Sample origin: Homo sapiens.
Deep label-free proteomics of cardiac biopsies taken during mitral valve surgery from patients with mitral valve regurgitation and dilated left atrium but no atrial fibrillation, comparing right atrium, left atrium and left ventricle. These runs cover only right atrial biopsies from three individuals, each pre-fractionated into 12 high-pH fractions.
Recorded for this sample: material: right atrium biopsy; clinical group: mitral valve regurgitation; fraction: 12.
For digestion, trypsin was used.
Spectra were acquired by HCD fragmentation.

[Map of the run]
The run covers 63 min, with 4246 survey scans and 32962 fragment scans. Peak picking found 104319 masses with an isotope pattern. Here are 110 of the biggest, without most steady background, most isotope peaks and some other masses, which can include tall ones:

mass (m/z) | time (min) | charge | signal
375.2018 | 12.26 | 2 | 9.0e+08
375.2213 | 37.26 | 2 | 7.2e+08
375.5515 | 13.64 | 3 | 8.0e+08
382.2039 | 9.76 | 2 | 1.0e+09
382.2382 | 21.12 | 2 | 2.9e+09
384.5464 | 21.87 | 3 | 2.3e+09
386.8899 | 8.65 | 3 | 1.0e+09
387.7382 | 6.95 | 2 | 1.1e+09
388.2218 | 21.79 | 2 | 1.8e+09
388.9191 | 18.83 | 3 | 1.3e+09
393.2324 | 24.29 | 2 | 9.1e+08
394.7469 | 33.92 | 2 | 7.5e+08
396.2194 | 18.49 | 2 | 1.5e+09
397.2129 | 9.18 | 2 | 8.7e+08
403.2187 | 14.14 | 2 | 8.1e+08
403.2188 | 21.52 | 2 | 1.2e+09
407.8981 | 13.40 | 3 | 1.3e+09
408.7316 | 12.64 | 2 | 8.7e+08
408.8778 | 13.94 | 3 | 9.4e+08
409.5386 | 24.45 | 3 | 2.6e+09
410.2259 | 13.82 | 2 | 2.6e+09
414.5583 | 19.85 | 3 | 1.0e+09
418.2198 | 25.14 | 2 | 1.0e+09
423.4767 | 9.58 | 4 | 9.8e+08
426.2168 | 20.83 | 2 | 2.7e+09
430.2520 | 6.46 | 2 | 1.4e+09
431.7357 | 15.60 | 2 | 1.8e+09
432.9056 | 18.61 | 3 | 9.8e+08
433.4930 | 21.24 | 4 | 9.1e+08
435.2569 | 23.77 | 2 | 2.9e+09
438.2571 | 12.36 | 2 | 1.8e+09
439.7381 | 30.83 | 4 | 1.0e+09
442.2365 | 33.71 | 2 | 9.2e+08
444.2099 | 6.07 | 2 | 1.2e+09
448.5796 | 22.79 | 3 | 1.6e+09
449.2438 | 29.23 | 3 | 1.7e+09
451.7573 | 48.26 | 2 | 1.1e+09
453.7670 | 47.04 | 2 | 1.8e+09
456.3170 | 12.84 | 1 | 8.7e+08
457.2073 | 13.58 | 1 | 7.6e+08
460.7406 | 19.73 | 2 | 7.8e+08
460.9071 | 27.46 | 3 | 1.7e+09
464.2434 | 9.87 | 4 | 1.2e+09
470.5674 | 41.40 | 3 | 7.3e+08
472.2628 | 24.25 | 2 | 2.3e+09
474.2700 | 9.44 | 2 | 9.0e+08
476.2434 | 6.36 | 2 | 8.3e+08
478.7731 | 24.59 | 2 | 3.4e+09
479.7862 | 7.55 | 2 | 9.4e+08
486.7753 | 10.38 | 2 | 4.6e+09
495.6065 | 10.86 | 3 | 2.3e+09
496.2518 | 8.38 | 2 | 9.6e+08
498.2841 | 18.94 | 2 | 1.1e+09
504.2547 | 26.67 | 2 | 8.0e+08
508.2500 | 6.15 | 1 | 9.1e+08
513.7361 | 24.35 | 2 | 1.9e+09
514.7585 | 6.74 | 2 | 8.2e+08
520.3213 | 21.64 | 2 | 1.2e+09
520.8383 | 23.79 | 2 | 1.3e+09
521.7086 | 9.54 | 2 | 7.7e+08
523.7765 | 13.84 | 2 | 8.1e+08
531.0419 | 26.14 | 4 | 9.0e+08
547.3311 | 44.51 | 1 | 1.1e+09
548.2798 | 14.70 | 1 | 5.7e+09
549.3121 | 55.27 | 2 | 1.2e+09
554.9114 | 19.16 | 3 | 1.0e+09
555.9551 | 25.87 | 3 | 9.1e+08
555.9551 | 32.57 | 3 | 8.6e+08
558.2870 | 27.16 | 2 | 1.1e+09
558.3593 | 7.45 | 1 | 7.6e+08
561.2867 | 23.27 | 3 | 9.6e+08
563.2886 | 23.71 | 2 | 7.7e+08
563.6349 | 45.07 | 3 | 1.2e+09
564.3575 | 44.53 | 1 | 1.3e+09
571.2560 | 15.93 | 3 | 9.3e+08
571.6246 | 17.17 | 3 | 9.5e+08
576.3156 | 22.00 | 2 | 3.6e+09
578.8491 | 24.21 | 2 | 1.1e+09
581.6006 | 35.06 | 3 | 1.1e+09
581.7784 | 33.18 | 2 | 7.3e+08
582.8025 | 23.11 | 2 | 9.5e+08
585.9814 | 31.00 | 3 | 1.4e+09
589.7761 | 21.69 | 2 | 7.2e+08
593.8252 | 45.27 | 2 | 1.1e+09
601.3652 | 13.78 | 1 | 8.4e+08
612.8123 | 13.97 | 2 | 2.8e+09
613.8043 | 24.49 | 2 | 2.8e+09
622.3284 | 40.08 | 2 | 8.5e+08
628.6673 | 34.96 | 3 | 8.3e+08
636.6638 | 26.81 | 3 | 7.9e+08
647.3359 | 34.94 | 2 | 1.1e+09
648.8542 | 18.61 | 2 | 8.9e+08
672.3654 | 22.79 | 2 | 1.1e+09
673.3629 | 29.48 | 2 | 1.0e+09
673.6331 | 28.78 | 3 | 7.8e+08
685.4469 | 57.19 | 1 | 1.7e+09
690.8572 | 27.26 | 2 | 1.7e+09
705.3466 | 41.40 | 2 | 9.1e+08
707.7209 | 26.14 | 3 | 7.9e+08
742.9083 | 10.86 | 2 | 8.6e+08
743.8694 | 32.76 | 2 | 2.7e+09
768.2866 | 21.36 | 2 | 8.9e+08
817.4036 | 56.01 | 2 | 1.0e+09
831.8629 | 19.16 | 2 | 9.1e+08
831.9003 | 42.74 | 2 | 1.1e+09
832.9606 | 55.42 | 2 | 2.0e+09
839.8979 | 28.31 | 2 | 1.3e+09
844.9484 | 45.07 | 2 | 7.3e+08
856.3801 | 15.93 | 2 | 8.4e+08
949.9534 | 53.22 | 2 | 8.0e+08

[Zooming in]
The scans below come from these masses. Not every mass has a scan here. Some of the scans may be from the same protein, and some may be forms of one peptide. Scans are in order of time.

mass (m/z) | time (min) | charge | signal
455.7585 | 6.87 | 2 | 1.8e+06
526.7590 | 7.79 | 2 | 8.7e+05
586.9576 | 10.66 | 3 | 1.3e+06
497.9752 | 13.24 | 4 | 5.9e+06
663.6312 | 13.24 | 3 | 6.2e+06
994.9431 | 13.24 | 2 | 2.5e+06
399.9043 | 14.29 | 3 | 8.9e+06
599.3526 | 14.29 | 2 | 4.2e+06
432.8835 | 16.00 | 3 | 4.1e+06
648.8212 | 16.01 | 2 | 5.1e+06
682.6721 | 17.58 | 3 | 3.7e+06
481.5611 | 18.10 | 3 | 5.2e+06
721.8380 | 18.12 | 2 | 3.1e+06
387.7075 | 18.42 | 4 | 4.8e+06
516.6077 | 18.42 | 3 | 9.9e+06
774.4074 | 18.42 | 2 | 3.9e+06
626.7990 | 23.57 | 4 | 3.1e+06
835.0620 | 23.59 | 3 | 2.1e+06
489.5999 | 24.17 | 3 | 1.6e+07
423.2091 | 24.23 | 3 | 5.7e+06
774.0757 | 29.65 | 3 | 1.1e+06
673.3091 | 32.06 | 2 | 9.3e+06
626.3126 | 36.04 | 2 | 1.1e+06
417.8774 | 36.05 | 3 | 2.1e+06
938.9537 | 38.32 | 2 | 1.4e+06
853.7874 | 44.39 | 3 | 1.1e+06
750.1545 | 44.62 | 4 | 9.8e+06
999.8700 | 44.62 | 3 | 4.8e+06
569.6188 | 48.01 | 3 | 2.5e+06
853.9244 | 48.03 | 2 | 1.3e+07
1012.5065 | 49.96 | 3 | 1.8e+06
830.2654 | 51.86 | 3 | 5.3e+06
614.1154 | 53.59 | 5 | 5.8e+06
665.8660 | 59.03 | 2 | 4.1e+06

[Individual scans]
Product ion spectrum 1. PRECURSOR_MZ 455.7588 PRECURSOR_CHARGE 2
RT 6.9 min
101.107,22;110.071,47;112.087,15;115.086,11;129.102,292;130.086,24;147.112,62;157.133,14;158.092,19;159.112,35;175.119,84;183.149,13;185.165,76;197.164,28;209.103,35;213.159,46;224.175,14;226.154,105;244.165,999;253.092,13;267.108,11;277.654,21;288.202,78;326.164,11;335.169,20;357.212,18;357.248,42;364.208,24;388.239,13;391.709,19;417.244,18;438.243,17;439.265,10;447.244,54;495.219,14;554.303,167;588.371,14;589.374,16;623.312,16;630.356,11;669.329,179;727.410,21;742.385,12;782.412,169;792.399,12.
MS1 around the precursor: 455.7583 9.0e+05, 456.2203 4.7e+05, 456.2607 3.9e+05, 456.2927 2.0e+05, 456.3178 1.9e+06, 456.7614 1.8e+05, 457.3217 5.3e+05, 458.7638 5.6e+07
ID: KLDHEIR
Reliability: very strong
Alternative assignments: none
Ions assigned:
- a1, 101.107
- H immonium, 110.071
- R-17 immonium, 112.087
- y1-17, 158.092
- y1, 175.119
- b2-18, 224.175
- y4^2, 277.654
- y2, 288.202
- y5-18^2, 326.164
- y5^2, 335.169
- b3, 357.212
- y6^2, 391.709
- y3, 417.244
- prec-17^2, 447.244
- internal LDHE, 495.219
- y4, 554.303
- b5, 623.312
- y5, 669.329
- y6, 782.412

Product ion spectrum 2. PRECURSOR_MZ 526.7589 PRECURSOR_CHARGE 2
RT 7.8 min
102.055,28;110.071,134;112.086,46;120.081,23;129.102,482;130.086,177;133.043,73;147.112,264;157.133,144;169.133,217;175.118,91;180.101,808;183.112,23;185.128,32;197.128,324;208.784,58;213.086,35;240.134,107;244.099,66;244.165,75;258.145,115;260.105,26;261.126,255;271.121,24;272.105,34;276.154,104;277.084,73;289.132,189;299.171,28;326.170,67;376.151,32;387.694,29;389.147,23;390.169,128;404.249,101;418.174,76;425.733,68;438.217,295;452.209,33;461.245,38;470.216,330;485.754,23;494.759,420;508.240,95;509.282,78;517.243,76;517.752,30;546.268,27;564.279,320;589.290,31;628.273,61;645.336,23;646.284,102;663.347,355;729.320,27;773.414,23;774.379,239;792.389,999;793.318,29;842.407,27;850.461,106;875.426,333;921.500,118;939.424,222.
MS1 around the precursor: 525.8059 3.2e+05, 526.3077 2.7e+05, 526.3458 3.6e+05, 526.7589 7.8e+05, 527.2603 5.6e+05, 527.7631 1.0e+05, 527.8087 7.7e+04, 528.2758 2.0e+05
ID: LM(+15.99)EVC(+57.02)KEK
Reliability: very strong
Alternative assignments: none
Ions assigned:
- E immonium, 102.055
- y1-18, 129.102
- y1-17, 130.086
- C(cam) immonium, 133.043
- y1, 147.112
- b2-64, 197.128
- y2-18, 258.145
- internal VC(+57.02), 260.105
- b2, 261.126
- y2, 276.154
- internal M(+15.99)E, 277.084
- internal C(+57.02)K, 289.132
- b3-64, 326.170
- internal M(+15.99)EV, 376.151
- y6-18^2, 387.694
- internal EVC(+57.02), 389.147
- b3, 390.169
- y3, 404.249
- internal C(+57.02)KE, 418.174
- y7-64^2, 438.217
- y7^2, 470.216
- prec-64^2, 494.759
- internal EVC(+57.02)K, 517.243
- prec-18^2, 517.752
- y4-18, 546.268
- y4, 564.279
- y5-18, 645.336
- y5, 663.347
- y6-18, 774.379
- y6, 792.389
- b7-64, 842.407
- y7-64, 875.426
- y7, 939.424

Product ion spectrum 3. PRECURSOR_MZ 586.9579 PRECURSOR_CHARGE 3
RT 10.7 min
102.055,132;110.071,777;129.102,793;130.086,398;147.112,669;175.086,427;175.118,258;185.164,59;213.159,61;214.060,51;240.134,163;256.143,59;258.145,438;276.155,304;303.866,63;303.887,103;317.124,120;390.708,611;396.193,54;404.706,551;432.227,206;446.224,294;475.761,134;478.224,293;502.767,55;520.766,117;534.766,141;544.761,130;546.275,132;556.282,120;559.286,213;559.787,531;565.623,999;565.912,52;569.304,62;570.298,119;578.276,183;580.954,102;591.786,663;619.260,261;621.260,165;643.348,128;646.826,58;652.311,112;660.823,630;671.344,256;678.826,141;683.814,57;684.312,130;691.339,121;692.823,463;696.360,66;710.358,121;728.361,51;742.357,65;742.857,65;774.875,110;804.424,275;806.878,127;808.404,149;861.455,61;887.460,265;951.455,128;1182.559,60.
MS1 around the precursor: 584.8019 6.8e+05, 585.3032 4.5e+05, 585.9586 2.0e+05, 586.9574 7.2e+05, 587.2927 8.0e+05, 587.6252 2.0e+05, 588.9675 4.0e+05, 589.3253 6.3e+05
ID: RKEQEHM(+15.99)INW(+15.99)VEK
Reliability: strong
Alternative assignments: none
Ions assigned:
- E immonium, 102.055
- H immonium, 110.071
- y1-18, 129.102
- y1-17, 130.086
- y1, 147.112
- y2-18, 258.145
- y2, 276.155
- internal NW(+15.99), 317.124
- b6-17^2, 396.193
- b6^2, 404.706
- b7^2, 478.224
- b8^2, 534.766
- y8^2, 544.761
- y4-18, 559.286
- prec-64^3, 565.623
- prec-18^3, 580.954
- b9^2, 591.786
- a5, 643.348
- b5, 671.344
- b10-18^2, 683.814
- b10-17^2, 684.312
- y5, 691.339
- b10^2, 692.823
- b11^2, 742.357
- b11^2 isotope, 742.857
- y6, 804.424
- b12^2, 806.878
- b6, 808.404
- y7-64, 887.460
- y7, 951.455
- b9, 1182.559

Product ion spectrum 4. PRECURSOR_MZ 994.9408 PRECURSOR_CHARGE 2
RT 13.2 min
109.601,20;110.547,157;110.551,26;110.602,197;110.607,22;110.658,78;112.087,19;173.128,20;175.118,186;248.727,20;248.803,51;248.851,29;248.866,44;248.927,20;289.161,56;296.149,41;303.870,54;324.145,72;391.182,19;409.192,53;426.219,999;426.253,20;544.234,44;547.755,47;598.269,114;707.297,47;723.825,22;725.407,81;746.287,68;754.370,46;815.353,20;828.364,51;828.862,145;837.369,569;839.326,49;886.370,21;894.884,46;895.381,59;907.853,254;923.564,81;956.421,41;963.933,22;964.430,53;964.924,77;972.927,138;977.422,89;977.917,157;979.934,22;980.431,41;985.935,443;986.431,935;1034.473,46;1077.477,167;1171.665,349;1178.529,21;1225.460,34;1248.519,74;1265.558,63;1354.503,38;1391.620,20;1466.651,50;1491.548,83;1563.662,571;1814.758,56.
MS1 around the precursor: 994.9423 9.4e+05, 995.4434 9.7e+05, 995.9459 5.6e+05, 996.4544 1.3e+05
ID: SLDNNYSTPNERGDHNR
Reliability: very strong
Alternative assignments: none
Ions assigned:
- R-17 immonium, 112.087
- a2, 173.128
- y1, 175.118
- y2, 289.161
- y3-17, 409.192
- y3, 426.219
- b5, 544.234
- y9^2, 547.755
- y5, 598.269
- b6, 707.297
- y6, 754.370
- y14-18^2, 828.364
- y14-17^2, 828.862
- y14^2, 837.369
- y15-17^2, 886.370
- y15^2, 894.884
- b8, 895.381
- y8-17, 980.431
- prec-18^2, 985.935
- prec-17^2, 986.431
- y9-17, 1077.477
- y10-17, 1178.529
- y11-17, 1265.558
- b12, 1391.620
- b14, 1563.662
- b16, 1814.758

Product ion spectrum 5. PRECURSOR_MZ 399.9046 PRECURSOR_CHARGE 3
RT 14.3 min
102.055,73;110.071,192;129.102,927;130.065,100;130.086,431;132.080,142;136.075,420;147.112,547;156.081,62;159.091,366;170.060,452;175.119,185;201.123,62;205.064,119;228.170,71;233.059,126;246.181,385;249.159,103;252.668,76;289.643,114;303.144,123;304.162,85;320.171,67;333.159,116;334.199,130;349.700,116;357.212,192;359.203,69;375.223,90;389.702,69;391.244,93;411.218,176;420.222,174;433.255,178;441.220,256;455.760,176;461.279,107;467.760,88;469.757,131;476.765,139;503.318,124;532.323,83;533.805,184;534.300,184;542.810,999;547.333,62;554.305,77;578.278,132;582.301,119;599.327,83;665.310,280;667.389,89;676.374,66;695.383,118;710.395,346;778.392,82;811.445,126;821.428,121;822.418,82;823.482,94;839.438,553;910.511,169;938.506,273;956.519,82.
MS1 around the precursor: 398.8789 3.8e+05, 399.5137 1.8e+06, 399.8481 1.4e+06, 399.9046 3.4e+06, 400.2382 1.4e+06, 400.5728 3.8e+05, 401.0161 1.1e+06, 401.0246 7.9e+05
ID: LYRVYKEVK
Reliability: very strong
Alternative assignments: none
Ions assigned:
- E immonium, 102.055
- y1-18, 129.102
- y1-17, 130.086
- Y immonium, 136.075
- y1, 147.112
- y2-18, 228.170
- y2, 246.181
- a2, 249.159
- y3-18, 357.212
- y3, 375.223
- b3, 433.255
- y7^2, 461.279
- b7-18^2, 467.760
- b7^2, 476.765
- y4, 503.318
- b4, 532.323
- y8-18^2, 533.805
- y8-17^2, 534.300
- y8^2, 542.810
- internal RVYK, 547.333
- internal YRVY, 582.301
- a5, 667.389
- b5, 695.383
- b6, 823.482

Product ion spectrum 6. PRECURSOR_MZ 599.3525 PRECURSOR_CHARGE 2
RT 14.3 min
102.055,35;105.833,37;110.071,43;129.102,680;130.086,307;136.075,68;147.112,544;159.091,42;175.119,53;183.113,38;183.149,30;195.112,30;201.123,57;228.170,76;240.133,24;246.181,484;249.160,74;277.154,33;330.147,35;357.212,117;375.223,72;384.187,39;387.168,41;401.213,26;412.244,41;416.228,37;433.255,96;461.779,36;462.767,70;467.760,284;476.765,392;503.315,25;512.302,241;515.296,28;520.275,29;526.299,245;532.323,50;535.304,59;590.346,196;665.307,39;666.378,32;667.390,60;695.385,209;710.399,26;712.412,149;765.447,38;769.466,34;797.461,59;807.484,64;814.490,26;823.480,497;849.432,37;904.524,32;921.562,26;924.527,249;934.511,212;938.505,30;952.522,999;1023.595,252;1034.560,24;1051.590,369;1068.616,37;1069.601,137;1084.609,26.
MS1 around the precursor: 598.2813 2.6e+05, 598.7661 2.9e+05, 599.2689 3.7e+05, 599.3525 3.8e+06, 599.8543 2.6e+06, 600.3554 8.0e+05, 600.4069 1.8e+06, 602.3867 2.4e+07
The same neutral mass as scan 5, at another charge and at about the same time. Recurring here: that scan's b4, b5, b6, b7^2, y1, y2, y3 and y4.
ID: LYRVYKEVK
Reliability: very strong
Alternative assignments: none
Ions assigned:
- E immonium, 102.055
- y1-18, 129.102
- y1-17, 130.086
- Y immonium, 136.075
- y1, 147.112
- y2-18, 228.170
- y2, 246.181
- a2, 249.160
- b2, 277.154
- y3-18, 357.212
- y3, 375.223
- b6^2, 412.244
- b3-17, 416.228
- b3, 433.255
- b7-18^2, 467.760
- b7^2, 476.765
- y4, 503.315
- b4-17, 515.296
- internal VYKE, 520.275
- b8^2, 526.299
- b4, 532.323
- prec-18^2, 590.346
- y5, 666.378
- a5, 667.390
- b5, 695.385
- y6, 765.447
- b6, 823.480
- y7-17, 904.524
- a7, 924.527
- b7-18, 934.511
- b7, 952.522
- a8, 1023.595
- b8-17, 1034.560
- b8, 1051.590
- y8, 1084.609

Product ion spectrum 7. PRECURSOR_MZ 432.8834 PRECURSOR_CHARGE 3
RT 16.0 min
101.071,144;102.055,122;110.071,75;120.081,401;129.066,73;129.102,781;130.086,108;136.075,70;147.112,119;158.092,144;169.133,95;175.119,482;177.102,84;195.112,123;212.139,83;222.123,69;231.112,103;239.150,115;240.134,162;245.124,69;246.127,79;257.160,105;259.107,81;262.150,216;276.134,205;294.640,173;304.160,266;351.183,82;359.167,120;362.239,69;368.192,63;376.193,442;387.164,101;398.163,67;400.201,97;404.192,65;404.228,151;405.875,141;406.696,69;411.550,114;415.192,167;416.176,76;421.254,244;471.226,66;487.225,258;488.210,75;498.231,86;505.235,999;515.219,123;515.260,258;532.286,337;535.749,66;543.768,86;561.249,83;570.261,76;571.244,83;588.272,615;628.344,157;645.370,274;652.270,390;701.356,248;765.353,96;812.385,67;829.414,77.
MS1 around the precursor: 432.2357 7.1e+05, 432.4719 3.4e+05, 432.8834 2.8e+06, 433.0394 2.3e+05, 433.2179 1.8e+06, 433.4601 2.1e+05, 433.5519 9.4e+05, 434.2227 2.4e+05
ID: KQFQLM(+15.99)ENSR
Reliability: very strong
Alternative assignments: none
Ions assigned:
- Q immonium, 101.071
- E immonium, 102.055
- b2-18^2, 120.081
- y1-17, 158.092
- y1, 175.119
- b2-18, 239.150
- b2-17, 240.134
- y2-17, 245.124
- b2, 257.160
- y2, 262.150
- internal QF, 276.134
- y3-17, 359.167
- y3, 376.193
- internal QFQ, 404.192
- b3, 404.228
- prec-64^3, 411.550
- y4-18, 487.225
- y4-17, 488.210
- y4, 505.235
- b4-17, 515.260
- b4, 532.286
- y5-64, 588.272
- b5-17, 628.344
- b5, 645.370
- y5, 652.270
- y6-64, 701.356
- y6, 765.353
- y7-64, 829.414

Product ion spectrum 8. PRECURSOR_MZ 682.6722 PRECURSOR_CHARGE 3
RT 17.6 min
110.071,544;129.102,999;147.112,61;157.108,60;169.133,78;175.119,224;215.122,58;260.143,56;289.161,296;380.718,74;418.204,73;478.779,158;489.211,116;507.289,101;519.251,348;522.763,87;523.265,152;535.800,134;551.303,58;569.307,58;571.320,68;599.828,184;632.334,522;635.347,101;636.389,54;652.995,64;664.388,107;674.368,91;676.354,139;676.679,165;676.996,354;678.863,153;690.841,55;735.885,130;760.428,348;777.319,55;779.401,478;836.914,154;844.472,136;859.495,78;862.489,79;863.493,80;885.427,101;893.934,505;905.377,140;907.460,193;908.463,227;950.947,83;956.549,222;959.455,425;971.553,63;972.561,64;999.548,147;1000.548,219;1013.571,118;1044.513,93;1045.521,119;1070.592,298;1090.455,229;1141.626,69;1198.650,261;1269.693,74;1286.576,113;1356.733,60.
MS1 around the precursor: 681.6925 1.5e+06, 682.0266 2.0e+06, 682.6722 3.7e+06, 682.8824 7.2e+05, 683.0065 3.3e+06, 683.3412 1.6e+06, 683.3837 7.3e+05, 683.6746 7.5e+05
ID: KMNDSNSAGAGGPVKITENR
Reliability: very strong
Alternative assignments: none
Ions assigned:
- y1-18, 157.108
- y1, 175.119
- b2, 260.143
- y2, 289.161
- y6^2, 380.718
- y3, 418.204
- y8^2, 478.779
- b4, 489.211
- y9^2, 507.289
- y4, 519.251
- y10^2, 535.800
- y11^2, 571.320
- y12^2, 599.828
- y5, 632.334
- y13^2, 635.347
- prec-17^3, 676.996
- y14^2, 678.863
- y15^2, 735.885
- y6, 760.428
- b7, 777.319
- y16^2, 779.401
- y17^2, 836.914
- y7, 859.495
- y18-17^2, 885.427
- y18^2, 893.934
- b9, 905.377
- y19-17^2, 950.947
- y8, 956.549
- y19^2, 959.455
- y9, 1013.571
- y10, 1070.592
- b12, 1090.455
- y11, 1141.626
- y12, 1198.650
- y13, 1269.693
- b14, 1286.576
Looks chimeric with: RHTGVIPTHHQFITNER, charge 3, m/z 681.69; its peaks: b5 551.303, b6 664.388, b8 862.489, y7 907.460, b9 999.548, y8 1044.513

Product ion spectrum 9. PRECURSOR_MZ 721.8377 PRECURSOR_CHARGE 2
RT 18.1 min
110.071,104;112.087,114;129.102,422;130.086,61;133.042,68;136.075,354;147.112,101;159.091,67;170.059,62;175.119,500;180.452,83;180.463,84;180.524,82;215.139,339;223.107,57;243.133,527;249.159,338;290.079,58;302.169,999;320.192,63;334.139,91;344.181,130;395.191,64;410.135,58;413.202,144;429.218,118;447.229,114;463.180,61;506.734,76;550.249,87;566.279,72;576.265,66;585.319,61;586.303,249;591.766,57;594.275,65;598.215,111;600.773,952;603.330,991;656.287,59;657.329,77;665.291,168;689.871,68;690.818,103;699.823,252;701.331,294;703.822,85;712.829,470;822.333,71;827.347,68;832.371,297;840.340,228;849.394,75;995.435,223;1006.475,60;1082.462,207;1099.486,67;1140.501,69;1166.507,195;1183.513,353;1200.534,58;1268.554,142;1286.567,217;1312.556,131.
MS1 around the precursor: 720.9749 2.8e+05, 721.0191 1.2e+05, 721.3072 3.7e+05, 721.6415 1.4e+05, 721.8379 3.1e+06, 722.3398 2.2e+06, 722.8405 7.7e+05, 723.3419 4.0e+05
ID: IETSYMDGTNRR
Reliability: very strong
Alternative assignments: none
Ions assigned:
- R-17 immonium, 112.087
- Y immonium, 136.075
- y1, 175.119
- a2, 215.139
- b2, 243.133
- b3, 344.181
- internal YMD, 410.135
- b4-18, 413.202
- internal GTNR, 429.218
- y8^2, 506.734
- y9^2, 550.249
- a5, 566.279
- b5-18, 576.265
- y5-18, 585.319
- y5-17, 586.303
- y10-18^2, 591.766
- b5, 594.275
- y10^2, 600.773
- y5, 603.330
- y11-18^2, 656.287
- y11^2, 665.291
- y6-17, 701.331
- prec-18^2, 712.829
- b7-18, 822.333
- y7-17, 832.371
- b7, 840.340
- y7, 849.394
- y8-17, 995.435
- y9-17, 1082.462
- y9, 1099.486
- y10-17, 1183.513
- y10, 1200.534
- b11, 1268.554
- y11-17, 1312.556

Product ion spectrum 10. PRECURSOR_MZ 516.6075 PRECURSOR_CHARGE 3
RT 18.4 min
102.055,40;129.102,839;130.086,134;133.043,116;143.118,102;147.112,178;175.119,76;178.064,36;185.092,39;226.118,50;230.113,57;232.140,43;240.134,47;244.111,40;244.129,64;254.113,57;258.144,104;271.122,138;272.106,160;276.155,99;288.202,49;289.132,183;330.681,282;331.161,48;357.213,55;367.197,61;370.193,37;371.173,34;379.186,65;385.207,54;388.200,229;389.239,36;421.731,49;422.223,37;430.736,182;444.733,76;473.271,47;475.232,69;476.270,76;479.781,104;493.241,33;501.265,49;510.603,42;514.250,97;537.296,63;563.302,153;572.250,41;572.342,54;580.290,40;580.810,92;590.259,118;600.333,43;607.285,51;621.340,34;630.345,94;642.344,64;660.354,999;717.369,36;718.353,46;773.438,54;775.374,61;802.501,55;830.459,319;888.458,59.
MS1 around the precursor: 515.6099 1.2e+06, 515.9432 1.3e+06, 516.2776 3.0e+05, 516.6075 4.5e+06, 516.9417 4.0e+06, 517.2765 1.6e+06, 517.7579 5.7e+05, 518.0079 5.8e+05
ID: C(+57.02)KVSN(+0.98)KGLPSSIEK
Reliability: very strong
Alternative assignments: none
Ions assigned:
- E immonium, 102.055
- y1-18, 129.102
- y1-17, 130.086
- a1, 133.043
- y1, 147.112
- internal PS, 185.092
- internal N(+0.98)K, 244.129
- y2-18, 258.144
- b2-18, 271.122
- b2-17, 272.106
- y2, 276.155
- b2, 289.132
- y6^2, 330.681
- internal SN(+0.98)K, 331.161
- b3-18, 370.193
- b3-17, 371.173
- b7-18^2, 379.186
- internal LPSS, 385.207
- b3, 388.200
- y3, 389.239
- b8^2, 444.733
- b4, 475.232
- y4, 476.270
- y9^2, 479.781
- prec-18^3, 510.603
- internal PSSIE, 514.250
- y10^2, 537.296
- y5, 563.302
- b5-18, 572.250
- b11^2, 580.290
- y11^2, 580.810
- b5, 590.259
- y12-18^2, 621.340
- y12^2, 630.345
- y6-18, 642.344
- y6, 660.354
- b6, 718.353
- y7, 773.438
- b7, 775.374
- y8, 830.459
- b8, 888.458

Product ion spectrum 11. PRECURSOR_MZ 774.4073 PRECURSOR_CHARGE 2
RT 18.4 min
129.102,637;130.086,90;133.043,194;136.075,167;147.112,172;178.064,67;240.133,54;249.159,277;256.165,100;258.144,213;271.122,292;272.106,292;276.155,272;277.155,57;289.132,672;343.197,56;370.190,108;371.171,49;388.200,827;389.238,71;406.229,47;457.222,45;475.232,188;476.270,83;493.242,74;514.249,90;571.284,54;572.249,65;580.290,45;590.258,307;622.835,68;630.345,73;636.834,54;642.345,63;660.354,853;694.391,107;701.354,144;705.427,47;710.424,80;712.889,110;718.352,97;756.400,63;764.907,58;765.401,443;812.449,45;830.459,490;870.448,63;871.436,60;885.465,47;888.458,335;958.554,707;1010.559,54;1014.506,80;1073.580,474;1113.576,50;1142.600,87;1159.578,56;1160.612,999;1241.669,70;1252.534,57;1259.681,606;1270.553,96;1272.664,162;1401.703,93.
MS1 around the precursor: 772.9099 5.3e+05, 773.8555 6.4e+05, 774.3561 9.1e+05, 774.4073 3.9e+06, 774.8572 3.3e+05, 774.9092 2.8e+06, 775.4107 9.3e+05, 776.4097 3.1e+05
Same neutral mass as scan 10, at another charge and at about the same time. Recurring here: that scan's b11^2, y1, y2, y3, y4, y6, y8 and y12^2.
ID: C(+57.02)KVSN(+0.98)KGLPSSIEK
Reliability: very strong
Alternative assignments: none
Ions assigned:
- y1-18, 129.102
- y1-17, 130.086
- a1, 133.043
- y1, 147.112
- y2-18, 258.144
- b2-18, 271.122
- b2-17, 272.106
- y2, 276.155
- b2, 289.132
- b3-18, 370.190
- b3-17, 371.171
- b3, 388.200
- y3, 389.238
- b4-18, 457.222
- b4, 475.232
- y4, 476.270
- internal PSSIE, 514.249
- b11-18^2, 571.284
- b5-18, 572.249
- b11^2, 580.290
- b5, 590.258
- y12^2, 630.345
- b12^2, 636.834
- y6-18, 642.345
- y6, 660.354
- y13^2, 694.391
- b13^2, 701.354
- b6, 718.352
- prec-18^2, 765.401
- y8-18, 812.449
- y8, 830.459
- b8-18, 870.448
- b8-17, 871.436
- b8, 888.458
- y9, 958.554
- y10, 1073.580
- y11-18, 1142.600
- b11, 1159.578
- y11, 1160.612
- y12-18, 1241.669
- y12, 1259.681
- b12, 1272.664
- b13, 1401.703

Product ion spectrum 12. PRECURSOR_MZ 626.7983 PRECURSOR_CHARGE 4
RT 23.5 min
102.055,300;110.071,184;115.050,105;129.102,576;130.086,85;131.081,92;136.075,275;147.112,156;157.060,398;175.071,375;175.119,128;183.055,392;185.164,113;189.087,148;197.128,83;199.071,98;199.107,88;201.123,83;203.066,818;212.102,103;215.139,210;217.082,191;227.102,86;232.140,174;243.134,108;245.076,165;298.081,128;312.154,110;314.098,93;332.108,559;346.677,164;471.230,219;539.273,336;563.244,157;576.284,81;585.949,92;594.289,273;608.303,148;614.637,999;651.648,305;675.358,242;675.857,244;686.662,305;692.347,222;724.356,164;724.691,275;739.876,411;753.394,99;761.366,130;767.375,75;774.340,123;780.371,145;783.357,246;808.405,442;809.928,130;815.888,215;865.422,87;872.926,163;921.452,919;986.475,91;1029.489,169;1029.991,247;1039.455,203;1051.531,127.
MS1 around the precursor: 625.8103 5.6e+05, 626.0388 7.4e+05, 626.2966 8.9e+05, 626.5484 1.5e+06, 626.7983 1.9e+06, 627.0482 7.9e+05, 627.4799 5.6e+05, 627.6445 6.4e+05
ID: YQEAAPNVANNTGPHAASC(+57.02)FGAKK selected as M+1
Reliability: weak
Alternative assignments: none
Ions assigned:
- E immonium, 102.055
- H immonium, 110.071
- y1-18, 129.102
- y1-17, 130.086
- Y immonium, 136.075
- y1, 147.112
- b5, 563.244
- b7, 774.340
- y15^2, 780.371
- y16^2, 815.888
- y17^2, 865.422
- y9-18, 921.452

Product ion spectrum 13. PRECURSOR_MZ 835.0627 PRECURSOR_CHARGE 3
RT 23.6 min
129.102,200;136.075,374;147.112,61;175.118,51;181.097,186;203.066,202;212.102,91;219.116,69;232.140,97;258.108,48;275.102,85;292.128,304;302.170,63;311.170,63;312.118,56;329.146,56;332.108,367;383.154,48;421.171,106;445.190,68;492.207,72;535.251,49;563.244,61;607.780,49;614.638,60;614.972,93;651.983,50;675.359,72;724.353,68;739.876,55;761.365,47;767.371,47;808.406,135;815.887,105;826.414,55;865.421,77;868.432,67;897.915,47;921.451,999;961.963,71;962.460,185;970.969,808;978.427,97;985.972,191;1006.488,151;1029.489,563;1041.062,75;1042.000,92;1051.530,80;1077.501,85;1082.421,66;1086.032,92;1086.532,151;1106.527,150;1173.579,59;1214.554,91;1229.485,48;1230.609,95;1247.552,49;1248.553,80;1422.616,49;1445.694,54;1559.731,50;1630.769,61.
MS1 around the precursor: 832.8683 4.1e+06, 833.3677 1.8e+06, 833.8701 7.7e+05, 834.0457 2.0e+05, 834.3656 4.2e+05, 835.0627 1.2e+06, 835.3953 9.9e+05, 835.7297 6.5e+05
ID: YQEAAPNVANNTGPHAASC(+57.02)FGAKK
Reliability: very strong
Alternative assignments: none
Ions assigned:
- y1-18, 129.102
- Y immonium, 136.075
- y1, 147.112
- internal PN, 212.102
- internal QE, 258.108
- b2-17, 275.102
- b2, 292.128
- internal PNV, 311.170
- internal QEA, 329.146
- b3, 421.171
- b4, 492.207
- a5, 535.251
- b5, 563.244
- y16^2, 815.887
- y17^2, 865.421
- y8, 868.432
- y9-18, 921.451
- y19-18^2, 961.963
- y19-17^2, 962.460
- y19^2, 970.969
- y20^2, 1006.488
- y21^2, 1042.000
- y22^2, 1106.527
- y11, 1173.579
- y12, 1230.609
- y14, 1445.694
- y15, 1559.731
- y16, 1630.769

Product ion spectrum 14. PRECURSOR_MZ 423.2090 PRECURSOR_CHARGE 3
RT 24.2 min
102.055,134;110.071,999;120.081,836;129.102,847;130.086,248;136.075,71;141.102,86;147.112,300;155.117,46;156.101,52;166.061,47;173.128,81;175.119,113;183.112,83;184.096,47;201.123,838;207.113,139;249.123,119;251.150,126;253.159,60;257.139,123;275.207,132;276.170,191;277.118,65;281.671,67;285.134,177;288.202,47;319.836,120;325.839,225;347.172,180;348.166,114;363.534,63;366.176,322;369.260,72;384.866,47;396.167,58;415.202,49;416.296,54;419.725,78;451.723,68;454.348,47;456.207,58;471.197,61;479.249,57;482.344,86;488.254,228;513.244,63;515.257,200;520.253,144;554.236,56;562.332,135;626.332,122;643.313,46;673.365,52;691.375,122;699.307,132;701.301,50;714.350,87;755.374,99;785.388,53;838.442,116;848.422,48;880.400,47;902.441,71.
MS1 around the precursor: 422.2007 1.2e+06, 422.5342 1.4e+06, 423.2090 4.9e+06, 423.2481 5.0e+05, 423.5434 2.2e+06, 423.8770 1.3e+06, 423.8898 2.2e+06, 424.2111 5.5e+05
ID: DLHFEGM(+15.99)FKK
Reliability: very strong
Alternative assignments: none
Ions assigned:
- E immonium, 102.055
- H immonium, 110.071
- F immonium, 120.081
- y1-18, 129.102
- y1-17, 130.086
- y1, 147.112
- a2, 201.123
- internal FE-28, 249.123
- internal LH, 251.150
- internal HF-28, 257.139
- y2, 275.207
- internal FK, 276.170
- internal FE, 277.118
- internal HF, 285.134
- y8^3, 347.172
- b3-18, 348.166
- b3, 366.176
- y9^3, 384.866
- y7-64^2, 419.725
- y7^2, 451.723
- internal HFEG, 471.197
- y8-64^2, 488.254
- b4, 513.244
- y8^2, 520.253
- y5-64, 562.332
- y5, 626.332
- y6-64, 691.375
- b6, 699.307
- y6, 755.374
- y7-64, 838.442
- y7, 902.441

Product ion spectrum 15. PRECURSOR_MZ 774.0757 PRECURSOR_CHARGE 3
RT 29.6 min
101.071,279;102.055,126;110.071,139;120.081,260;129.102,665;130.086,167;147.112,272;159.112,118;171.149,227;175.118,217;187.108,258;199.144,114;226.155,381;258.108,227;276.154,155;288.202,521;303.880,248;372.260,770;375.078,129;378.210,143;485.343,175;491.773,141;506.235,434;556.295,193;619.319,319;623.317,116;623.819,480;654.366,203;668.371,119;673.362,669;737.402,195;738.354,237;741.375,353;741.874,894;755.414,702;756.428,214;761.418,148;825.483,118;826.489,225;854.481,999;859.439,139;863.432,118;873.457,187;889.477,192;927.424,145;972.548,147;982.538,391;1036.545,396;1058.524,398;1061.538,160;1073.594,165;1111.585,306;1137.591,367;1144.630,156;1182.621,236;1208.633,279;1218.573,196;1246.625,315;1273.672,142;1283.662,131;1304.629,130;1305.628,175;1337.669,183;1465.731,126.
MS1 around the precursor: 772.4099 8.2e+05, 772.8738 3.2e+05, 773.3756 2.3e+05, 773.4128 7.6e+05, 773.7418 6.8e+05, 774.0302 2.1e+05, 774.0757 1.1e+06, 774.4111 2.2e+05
ID: VVNRANTVQEATFQM(+15.99)ELPKK selected as M+1
Reliability: very strong
Alternative assignments: none
Ions assigned:
- Q immonium, 101.071
- E immonium, 102.055
- F immonium, 120.081
- y1-18, 129.102
- y1-17, 130.086
- y1, 147.112
- a2, 171.149
- b2, 199.144
- internal PK, 226.155
- internal QE, 258.108
- y3, 372.260
- b7^2, 378.210
- y4, 485.343
- b9^2, 491.773
- b10^2, 556.295
- b6, 654.366
- b7-18, 737.402
- b7, 755.414
- y6, 761.418
- y7-64, 825.483
- a8, 826.489
- b8, 854.481
- y7, 889.477
- y8-64, 972.548
- b9, 982.538
- y8, 1036.545
- y9-64, 1073.594
- b10, 1111.585
- y9, 1137.591
- y10-64, 1144.630
- b11, 1182.621
- y10, 1208.633
- y11-64, 1273.672
- b12, 1283.662
- y11, 1337.669
- y12, 1465.731

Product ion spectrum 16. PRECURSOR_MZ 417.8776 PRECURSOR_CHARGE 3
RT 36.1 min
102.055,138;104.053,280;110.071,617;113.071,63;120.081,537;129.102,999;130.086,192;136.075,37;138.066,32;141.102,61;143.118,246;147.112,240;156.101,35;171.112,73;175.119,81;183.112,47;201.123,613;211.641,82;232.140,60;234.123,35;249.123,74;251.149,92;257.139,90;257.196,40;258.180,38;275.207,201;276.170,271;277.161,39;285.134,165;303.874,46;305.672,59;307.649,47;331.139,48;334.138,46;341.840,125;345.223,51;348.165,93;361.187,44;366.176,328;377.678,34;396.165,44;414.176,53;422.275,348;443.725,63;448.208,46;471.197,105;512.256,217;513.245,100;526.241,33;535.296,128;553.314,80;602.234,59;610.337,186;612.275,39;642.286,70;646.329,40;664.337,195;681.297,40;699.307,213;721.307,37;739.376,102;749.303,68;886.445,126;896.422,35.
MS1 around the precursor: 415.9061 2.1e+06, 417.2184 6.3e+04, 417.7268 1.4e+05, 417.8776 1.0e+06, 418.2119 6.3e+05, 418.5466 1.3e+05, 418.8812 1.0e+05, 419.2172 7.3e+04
Compared with scan 14, the neutral mass is about 15.99 Da lighter. Shared peaks include that scan's b3, b4, b6, y1 and y2. Moved by the same mass, divided by the ion's charge: scan 14's y5 to 610.337, y6 to 739.376, y7 to 886.445, y7^2 to 443.725, y8^2 to 512.256.
ID: DLHFEGMFKK
Reliability: very strong
Alternative assignments: none
Ions assigned:
- E immonium, 102.055
- M immonium, 104.053
- H immonium, 110.071
- F immonium, 120.081
- y1-18, 129.102
- y1-17, 130.086
- y1, 147.112
- a2, 201.123
- y3^2, 211.641
- internal LH, 251.149
- internal HF-28, 257.139
- y2-18, 257.196
- y2-17, 258.180
- y2, 275.207
- internal FK, 276.170
- y4^2, 277.161
- internal HF, 285.134
- y5^2, 305.672
- internal FEG, 334.138
- y8^3, 341.840
- b3-18, 348.165
- y6-18^2, 361.187
- b3, 366.176
- internal HFE-18, 396.165
- internal HFE, 414.176
- y3, 422.275
- y7^2, 443.725
- internal HFEG, 471.197
- y8^2, 512.256
- b4, 513.245
- y4, 553.314
- y5, 610.337
- b5, 642.286
- b6-18, 681.297
- b6, 699.307
- y6, 739.376
- y7, 886.445

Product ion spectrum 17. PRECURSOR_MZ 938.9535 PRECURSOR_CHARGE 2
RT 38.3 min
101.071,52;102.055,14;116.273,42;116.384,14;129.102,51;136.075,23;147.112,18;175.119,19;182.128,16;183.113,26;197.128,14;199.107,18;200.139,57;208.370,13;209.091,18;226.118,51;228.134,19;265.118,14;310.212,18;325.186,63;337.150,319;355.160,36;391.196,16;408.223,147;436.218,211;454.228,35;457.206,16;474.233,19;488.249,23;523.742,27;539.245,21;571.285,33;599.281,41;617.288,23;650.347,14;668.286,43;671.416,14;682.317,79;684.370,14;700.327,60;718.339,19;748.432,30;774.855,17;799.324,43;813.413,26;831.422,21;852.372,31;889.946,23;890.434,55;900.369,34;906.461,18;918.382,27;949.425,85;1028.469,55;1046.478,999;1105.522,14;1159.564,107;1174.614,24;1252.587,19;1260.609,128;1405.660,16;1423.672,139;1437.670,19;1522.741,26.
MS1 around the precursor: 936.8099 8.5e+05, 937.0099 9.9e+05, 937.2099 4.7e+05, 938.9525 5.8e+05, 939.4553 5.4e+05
ID: EPQVYTLPPSQEEMTK
Reliability: very strong
Alternative assignments: none
Ions assigned:
- Q immonium, 101.071
- a1, 102.055
- y1-18, 129.102
- Y immonium, 136.075
- y1, 147.112
- a2, 199.107
- internal QV-28, 200.139
- b2-18, 209.091
- internal PQ, 226.118
- internal QV, 228.134
- internal YT, 265.118
- internal PQV, 325.186
- b3-18, 337.150
- b3, 355.160
- internal QVY, 391.196
- b4-18, 436.218
- b4, 454.228
- internal PQVY, 488.249
- y9^2, 523.742
- internal PPSQE, 539.245
- y10-18^2, 571.285
- b5-18, 599.281
- b5, 617.288
- internal PPSQEE, 668.286
- b6-18, 700.327
- b6, 718.339
- b7-18, 813.413
- b7, 831.422
- y7, 852.372
- y8, 949.425
- y9-18, 1028.469
- y9, 1046.478
- y10, 1159.564
- y11, 1260.609
- y12-18, 1405.660
- y12, 1423.672
- y13, 1522.741

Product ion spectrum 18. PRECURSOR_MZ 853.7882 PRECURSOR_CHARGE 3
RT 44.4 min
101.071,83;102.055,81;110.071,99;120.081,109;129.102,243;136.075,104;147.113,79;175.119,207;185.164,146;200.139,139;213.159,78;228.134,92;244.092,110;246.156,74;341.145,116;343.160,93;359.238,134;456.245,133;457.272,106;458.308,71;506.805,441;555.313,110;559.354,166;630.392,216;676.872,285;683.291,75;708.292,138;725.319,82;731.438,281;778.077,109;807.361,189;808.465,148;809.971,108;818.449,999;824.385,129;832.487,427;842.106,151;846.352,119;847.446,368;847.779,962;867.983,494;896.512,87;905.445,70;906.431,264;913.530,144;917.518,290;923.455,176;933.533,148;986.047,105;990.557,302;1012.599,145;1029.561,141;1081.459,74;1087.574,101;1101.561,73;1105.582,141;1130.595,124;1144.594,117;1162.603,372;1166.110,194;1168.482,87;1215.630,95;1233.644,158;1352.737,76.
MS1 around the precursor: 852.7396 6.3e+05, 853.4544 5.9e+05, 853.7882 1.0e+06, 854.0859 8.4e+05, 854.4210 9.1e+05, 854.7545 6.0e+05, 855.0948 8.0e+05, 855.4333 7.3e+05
ID: QVASDSHVVPSVPQDVPAFVRPAR selected as M+1
Reliability: very strong
Alternative assignments: none
Ions assigned:
- a1, 101.071
- H immonium, 110.071
- F immonium, 120.081
- y1, 175.119
- a2, 200.139
- b2, 228.134
- internal QD, 244.092
- y2, 246.156
- internal PQD, 341.145
- internal QDV, 343.160
- y8^2, 457.272
- y9^2, 506.805
- y10-18^2, 555.313
- y12^2, 676.872
- b7-17, 708.292
- b7, 725.319
- b8-17, 807.361
- y15^2, 818.449
- b8, 824.385
- prec-18^3, 847.446
- prec-17^3, 847.779
- y16^2, 867.983
- y8-17, 896.512
- b9-18, 905.445
- b9-17, 906.431
- y8, 913.530
- y17^2, 917.518
- b9, 923.455
- y18^2, 986.047
- y9, 1012.599
- y19^2, 1029.561
- y21^2, 1130.595
- y22^2, 1166.110
- y12, 1352.737

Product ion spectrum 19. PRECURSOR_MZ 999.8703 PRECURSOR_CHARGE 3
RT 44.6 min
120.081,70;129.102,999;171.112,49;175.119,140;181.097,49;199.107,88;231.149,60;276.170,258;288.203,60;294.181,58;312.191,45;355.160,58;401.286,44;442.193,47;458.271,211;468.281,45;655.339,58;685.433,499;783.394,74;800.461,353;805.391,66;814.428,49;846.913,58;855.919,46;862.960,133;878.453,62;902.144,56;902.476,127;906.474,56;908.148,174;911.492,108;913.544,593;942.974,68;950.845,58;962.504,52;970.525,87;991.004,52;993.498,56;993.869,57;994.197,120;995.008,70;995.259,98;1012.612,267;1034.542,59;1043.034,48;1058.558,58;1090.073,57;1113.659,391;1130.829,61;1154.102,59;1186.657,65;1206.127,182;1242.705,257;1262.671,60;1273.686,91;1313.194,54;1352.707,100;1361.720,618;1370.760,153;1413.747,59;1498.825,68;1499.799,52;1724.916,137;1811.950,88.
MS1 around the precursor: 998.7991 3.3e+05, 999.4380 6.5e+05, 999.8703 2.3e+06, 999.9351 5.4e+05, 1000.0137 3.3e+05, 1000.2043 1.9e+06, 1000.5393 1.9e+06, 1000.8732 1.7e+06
ID: FKPTLSQQQKSPEQQETVLDGNLIIR
Reliability: very strong
Alternative assignments: none
Ions assigned:
- F immonium, 120.081
- internal PT-28, 171.112
- y1, 175.119
- internal PT-18, 181.097
- internal PT, 199.107
- b2, 276.170
- y2, 288.203
- b5^2, 294.181
- internal PTL, 312.191
- internal PEQ, 355.160
- y3, 401.286
- internal SPEQ, 442.193
- internal PTLSQQ, 655.339
- y6, 685.433
- y7, 800.461
- b14^2, 814.428
- y15^2, 862.960
- b15^2, 878.453
- y16^2, 906.474
- y24^3, 908.148
- y8, 913.544
- b16^2, 942.974
- y25^3, 950.845
- y17^2, 970.525
- b17^2, 993.498
- prec-18^3, 993.869
- prec-17^3, 994.197
- y9, 1012.612
- b18^2, 1043.034
- b9, 1058.558
- y19-17^2, 1090.073
- y10, 1113.659
- y20-17^2, 1154.102
- b10, 1186.657
- y21^2, 1206.127
- y11, 1242.705
- y22^2, 1262.671
- b11, 1273.686
- y23^2, 1313.194
- y24^2, 1361.720
- y13, 1498.825
- y15, 1724.916
- y16, 1811.950

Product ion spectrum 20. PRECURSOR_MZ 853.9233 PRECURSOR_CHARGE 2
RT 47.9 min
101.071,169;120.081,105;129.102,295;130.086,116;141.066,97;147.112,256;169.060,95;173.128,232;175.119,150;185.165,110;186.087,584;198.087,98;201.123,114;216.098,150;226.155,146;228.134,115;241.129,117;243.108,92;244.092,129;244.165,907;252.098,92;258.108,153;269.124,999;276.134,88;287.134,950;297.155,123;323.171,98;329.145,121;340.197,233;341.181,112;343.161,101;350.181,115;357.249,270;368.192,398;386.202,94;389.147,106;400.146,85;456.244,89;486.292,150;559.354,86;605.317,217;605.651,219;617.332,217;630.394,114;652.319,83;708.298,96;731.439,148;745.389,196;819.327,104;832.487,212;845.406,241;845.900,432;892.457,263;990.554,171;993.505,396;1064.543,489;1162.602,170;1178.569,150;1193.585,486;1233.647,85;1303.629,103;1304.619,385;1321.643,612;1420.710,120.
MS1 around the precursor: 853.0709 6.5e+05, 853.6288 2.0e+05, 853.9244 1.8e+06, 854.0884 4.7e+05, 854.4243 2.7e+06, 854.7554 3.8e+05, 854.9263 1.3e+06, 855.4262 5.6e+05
ID: ANTVQEATFQMELPK
Reliability: very strong
Alternative assignments: none
Ions assigned:
- Q immonium, 101.071
- F immonium, 120.081
- y1-18, 129.102
- y1-17, 130.086
- y1, 147.112
- b2-17, 169.060
- internal TV-28, 173.128
- b2, 186.087
- internal NT-18, 198.087
- internal TV, 201.123
- internal NT, 216.098
- y2-18, 226.155
- internal VQ, 228.134
- y2, 244.165
- internal QE, 258.108
- b3-18, 269.124
- internal FQ, 276.134
- b3, 287.134
- internal QEA, 329.145
- y3, 357.249
- b4-18, 368.192
- b4, 386.202
- internal QME, 389.147
- y4, 486.292
- y5, 617.332
- y11-18^2, 652.319
- y6, 745.389
- prec-17^2, 845.406
- prec-17^2 isotope, 845.900
- y7, 892.457
- y8, 993.505
- y9, 1064.543
- y10, 1193.585
- y11-18, 1303.629
- y11-17, 1304.619
- y11, 1321.643
- y12, 1420.710

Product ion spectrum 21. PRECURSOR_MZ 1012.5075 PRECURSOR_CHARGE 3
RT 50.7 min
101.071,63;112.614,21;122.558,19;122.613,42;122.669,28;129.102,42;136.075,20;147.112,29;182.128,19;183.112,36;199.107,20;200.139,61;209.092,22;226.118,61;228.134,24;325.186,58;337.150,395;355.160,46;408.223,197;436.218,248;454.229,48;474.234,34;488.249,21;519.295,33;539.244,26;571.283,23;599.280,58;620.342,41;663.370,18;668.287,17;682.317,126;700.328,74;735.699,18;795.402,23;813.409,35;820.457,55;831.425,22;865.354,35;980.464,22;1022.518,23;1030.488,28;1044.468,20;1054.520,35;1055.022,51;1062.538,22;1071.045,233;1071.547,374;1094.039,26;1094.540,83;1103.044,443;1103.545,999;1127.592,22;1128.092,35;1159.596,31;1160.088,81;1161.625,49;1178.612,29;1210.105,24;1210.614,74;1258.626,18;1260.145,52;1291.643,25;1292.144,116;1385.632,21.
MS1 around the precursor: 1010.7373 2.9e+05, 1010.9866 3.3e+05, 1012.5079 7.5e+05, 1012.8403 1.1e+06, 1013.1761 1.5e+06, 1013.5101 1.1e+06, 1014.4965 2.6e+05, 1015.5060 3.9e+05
Relative to scan 17, this peptide measures about 1158.61 Da heavier. Shared peaks include scan 17's b3, b4, b7 and y1. Moved by the same mass, divided by the ion's charge: that scan's y9^2 to 1103.044 (y19^2 here).
ID: EPQVYTLPPSQEEM(+15.99)TKNQVSLTC(+57.02)LVK
Reliability: strong
Alternative assignments: none
Ions assigned:
- Q immonium, 101.071
- y1-18, 129.102
- Y immonium, 136.075
- y1, 147.112
- a2, 199.107
- b2-18, 209.092
- internal PQV, 325.186
- b3-18, 337.150
- b3, 355.160
- b4-18, 436.218
- b4, 454.229
- internal TC(+57.02)LV, 474.234
- internal PQVY, 488.249
- y4, 519.295
- internal PPSQE, 539.244
- b5-18, 599.280
- y5, 620.342
- internal PPSQEE, 668.287
- b6-18, 700.328
- b7-18, 813.409
- y7, 820.457
- b7, 831.425
- y18-64^2, 1022.518
- y18^2, 1054.520
- y18^2 isotope, 1055.022
- y19-64^2, 1071.045
- y19-64^2 isotope, 1071.547
- y19-18^2, 1094.039
- b10-18, 1094.540
- y19^2, 1103.044
- y19^2 isotope, 1103.545
- y20-64^2, 1127.592
- y20-64^2 isotope, 1128.092
- y20^2, 1159.596
- y20^2 isotope, 1160.088
- y10, 1161.625
- y21^2, 1210.105
- y22^2, 1291.643

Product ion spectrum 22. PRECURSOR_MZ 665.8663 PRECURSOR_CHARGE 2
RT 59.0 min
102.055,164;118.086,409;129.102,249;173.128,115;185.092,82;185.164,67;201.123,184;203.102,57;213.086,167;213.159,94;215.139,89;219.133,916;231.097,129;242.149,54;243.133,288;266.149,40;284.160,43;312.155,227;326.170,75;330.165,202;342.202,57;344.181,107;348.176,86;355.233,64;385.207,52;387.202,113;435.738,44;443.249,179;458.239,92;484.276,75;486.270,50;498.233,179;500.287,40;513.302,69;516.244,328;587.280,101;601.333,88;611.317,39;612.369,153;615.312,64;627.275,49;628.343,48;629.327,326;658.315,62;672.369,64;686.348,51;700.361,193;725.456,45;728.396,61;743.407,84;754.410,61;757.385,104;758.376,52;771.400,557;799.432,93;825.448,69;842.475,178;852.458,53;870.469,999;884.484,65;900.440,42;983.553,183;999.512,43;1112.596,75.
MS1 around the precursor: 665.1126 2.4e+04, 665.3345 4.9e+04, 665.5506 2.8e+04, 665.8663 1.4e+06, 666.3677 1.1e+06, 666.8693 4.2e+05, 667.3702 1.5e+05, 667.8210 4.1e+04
ID: (-17.03)-QFKEIAAVIETV
Reliability: very strong
Alternative assignments: none
Ions assigned:
- E immonium, 102.055
- y1, 118.086
- internal VI-28, 185.164
- y2-18, 201.123
- internal ET-28, 203.102
- internal ET-18, 213.086
- internal VI, 213.159
- internal EI-28, 215.139
- y2, 219.133
- internal ET, 231.097
- internal AAV, 242.149
- internal EI, 243.133
- internal IET-18, 326.170
- y3-18, 330.165
- internal VIE, 342.202
- internal IET, 344.181
- y3, 348.176
- internal IAAV, 355.233
- internal EIAA, 385.207
- b3, 387.202
- b8^2, 435.738
- y4-18, 443.249
- b4-18, 498.233
- b4, 516.244
- a5, 601.333
- b5-18, 611.317
- b5, 629.327
- a6, 672.369
- b6, 700.361
- a7, 743.407
- b7, 771.400
- a8, 842.475
- b8-18, 852.458
- b8, 870.469
- b9, 983.553
- b10, 1112.596

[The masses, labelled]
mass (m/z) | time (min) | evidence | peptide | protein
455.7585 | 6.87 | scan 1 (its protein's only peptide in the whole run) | KLDHEIR | RTKN (rests on one peptide)
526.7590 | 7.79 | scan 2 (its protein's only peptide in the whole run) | LM(+15.99)EVC(+57.02)KEK | EIF3H (rests on one peptide)
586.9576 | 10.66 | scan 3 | RKEQEHM(+15.99)INW(+15.99)VEK | ATP5PB
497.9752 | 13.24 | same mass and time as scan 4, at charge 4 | SLDNNYSTPNERGDHNR | CTNND1
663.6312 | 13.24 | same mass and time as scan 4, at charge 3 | SLDNNYSTPNERGDHNR | CTNND1
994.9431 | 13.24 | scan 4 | SLDNNYSTPNERGDHNR | CTNND1
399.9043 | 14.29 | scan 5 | LYRVYKEVK | ATP5PB
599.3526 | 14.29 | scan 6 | LYRVYKEVK | ATP5PB
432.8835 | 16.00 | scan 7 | KQFQLM(+15.99)ENSR | PALM2AKAP2
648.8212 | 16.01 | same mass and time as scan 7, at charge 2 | KQFQLM(+15.99)ENSR | PALM2AKAP2
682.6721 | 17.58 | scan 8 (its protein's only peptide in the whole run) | KMNDSNSAGAGGPVKITENR | RAB8B (rests on one peptide)
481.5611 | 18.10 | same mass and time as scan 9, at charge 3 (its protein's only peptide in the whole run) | IETSYMDGTNRR | NID1 (rests on one peptide)
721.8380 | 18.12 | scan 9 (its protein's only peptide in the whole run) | IETSYMDGTNRR | NID1 (rests on one peptide)
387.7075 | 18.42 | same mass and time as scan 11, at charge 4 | C(+57.02)KVSN(+0.98)KGLPSSIEK | IGHG4
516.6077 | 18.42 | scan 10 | C(+57.02)KVSN(+0.98)KGLPSSIEK | IGHG4
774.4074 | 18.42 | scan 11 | C(+57.02)KVSN(+0.98)KGLPSSIEK | IGHG4
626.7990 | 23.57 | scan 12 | YQEAAPNVANNTGPHAASC(+57.02)FGAKK selected as M+1 (uncertain) | CTNND1, if the peptide is right
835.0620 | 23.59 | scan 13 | YQEAAPNVANNTGPHAASC(+57.02)FGAKK | CTNND1
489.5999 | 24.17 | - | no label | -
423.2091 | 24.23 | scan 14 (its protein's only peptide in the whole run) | DLHFEGM(+15.99)FKK | EMC3 (rests on one peptide)
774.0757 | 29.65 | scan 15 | VVNRANTVQEATFQM(+15.99)ELPKK selected as M+1 | ITIH4
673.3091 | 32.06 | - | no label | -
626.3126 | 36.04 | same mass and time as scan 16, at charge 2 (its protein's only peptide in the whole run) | DLHFEGMFKK | EMC3 (rests on one peptide)
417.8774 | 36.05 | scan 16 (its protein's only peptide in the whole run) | DLHFEGMFKK | EMC3 (rests on one peptide)
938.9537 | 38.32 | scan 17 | EPQVYTLPPSQEEMTK | IGHG4
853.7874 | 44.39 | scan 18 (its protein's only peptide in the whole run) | QVASDSHVVPSVPQDVPAFVRPAR selected as M+1 | WNK2 (rests on one peptide)
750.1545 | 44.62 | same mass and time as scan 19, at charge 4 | FKPTLSQQQKSPEQQETVLDGNLIIR | ITIH4
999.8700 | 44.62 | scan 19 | FKPTLSQQQKSPEQQETVLDGNLIIR | ITIH4
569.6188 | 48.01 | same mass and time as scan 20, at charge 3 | ANTVQEATFQMELPK | ITIH4
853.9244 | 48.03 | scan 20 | ANTVQEATFQMELPK | ITIH4
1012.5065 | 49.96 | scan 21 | EPQVYTLPPSQEEM(+15.99)TKNQVSLTC(+57.02)LVK | IGHG4
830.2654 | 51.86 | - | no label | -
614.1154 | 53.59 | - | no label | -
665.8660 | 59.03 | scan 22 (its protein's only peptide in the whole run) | (-17.03)-QFKEIAAVIETV | COMMD6 (rests on one peptide)

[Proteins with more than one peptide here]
- Scans 3, 5 and 6: 2 peptides of ATP synthase peripheral stalk subunit b, mitochondrial (ATP5PB, P24539). These scans cover residues 186-194 and 209-221 of its 256 residues.
- Scans 4 and 13: 2 peptides of Catenin delta-1 (CTNND1, O60716). These scans cover residues 600-623 and 899-915 of its 968 residues. Scan 12 may belong here too.
- Scans 10, 11, 17 and 21: 3 peptides of Immunoglobulin heavy constant gamma 4 (IGHG4, P01861). These scans cover residues 201-214 and 225-250 of its 396 residues.
- Scans 15, 19 and 20: 3 peptides of Inter-alpha-trypsin inhibitor heavy chain H4 (ITIH4, Q14624). These scans cover residues 57-76 and 215-240 of its 930 residues.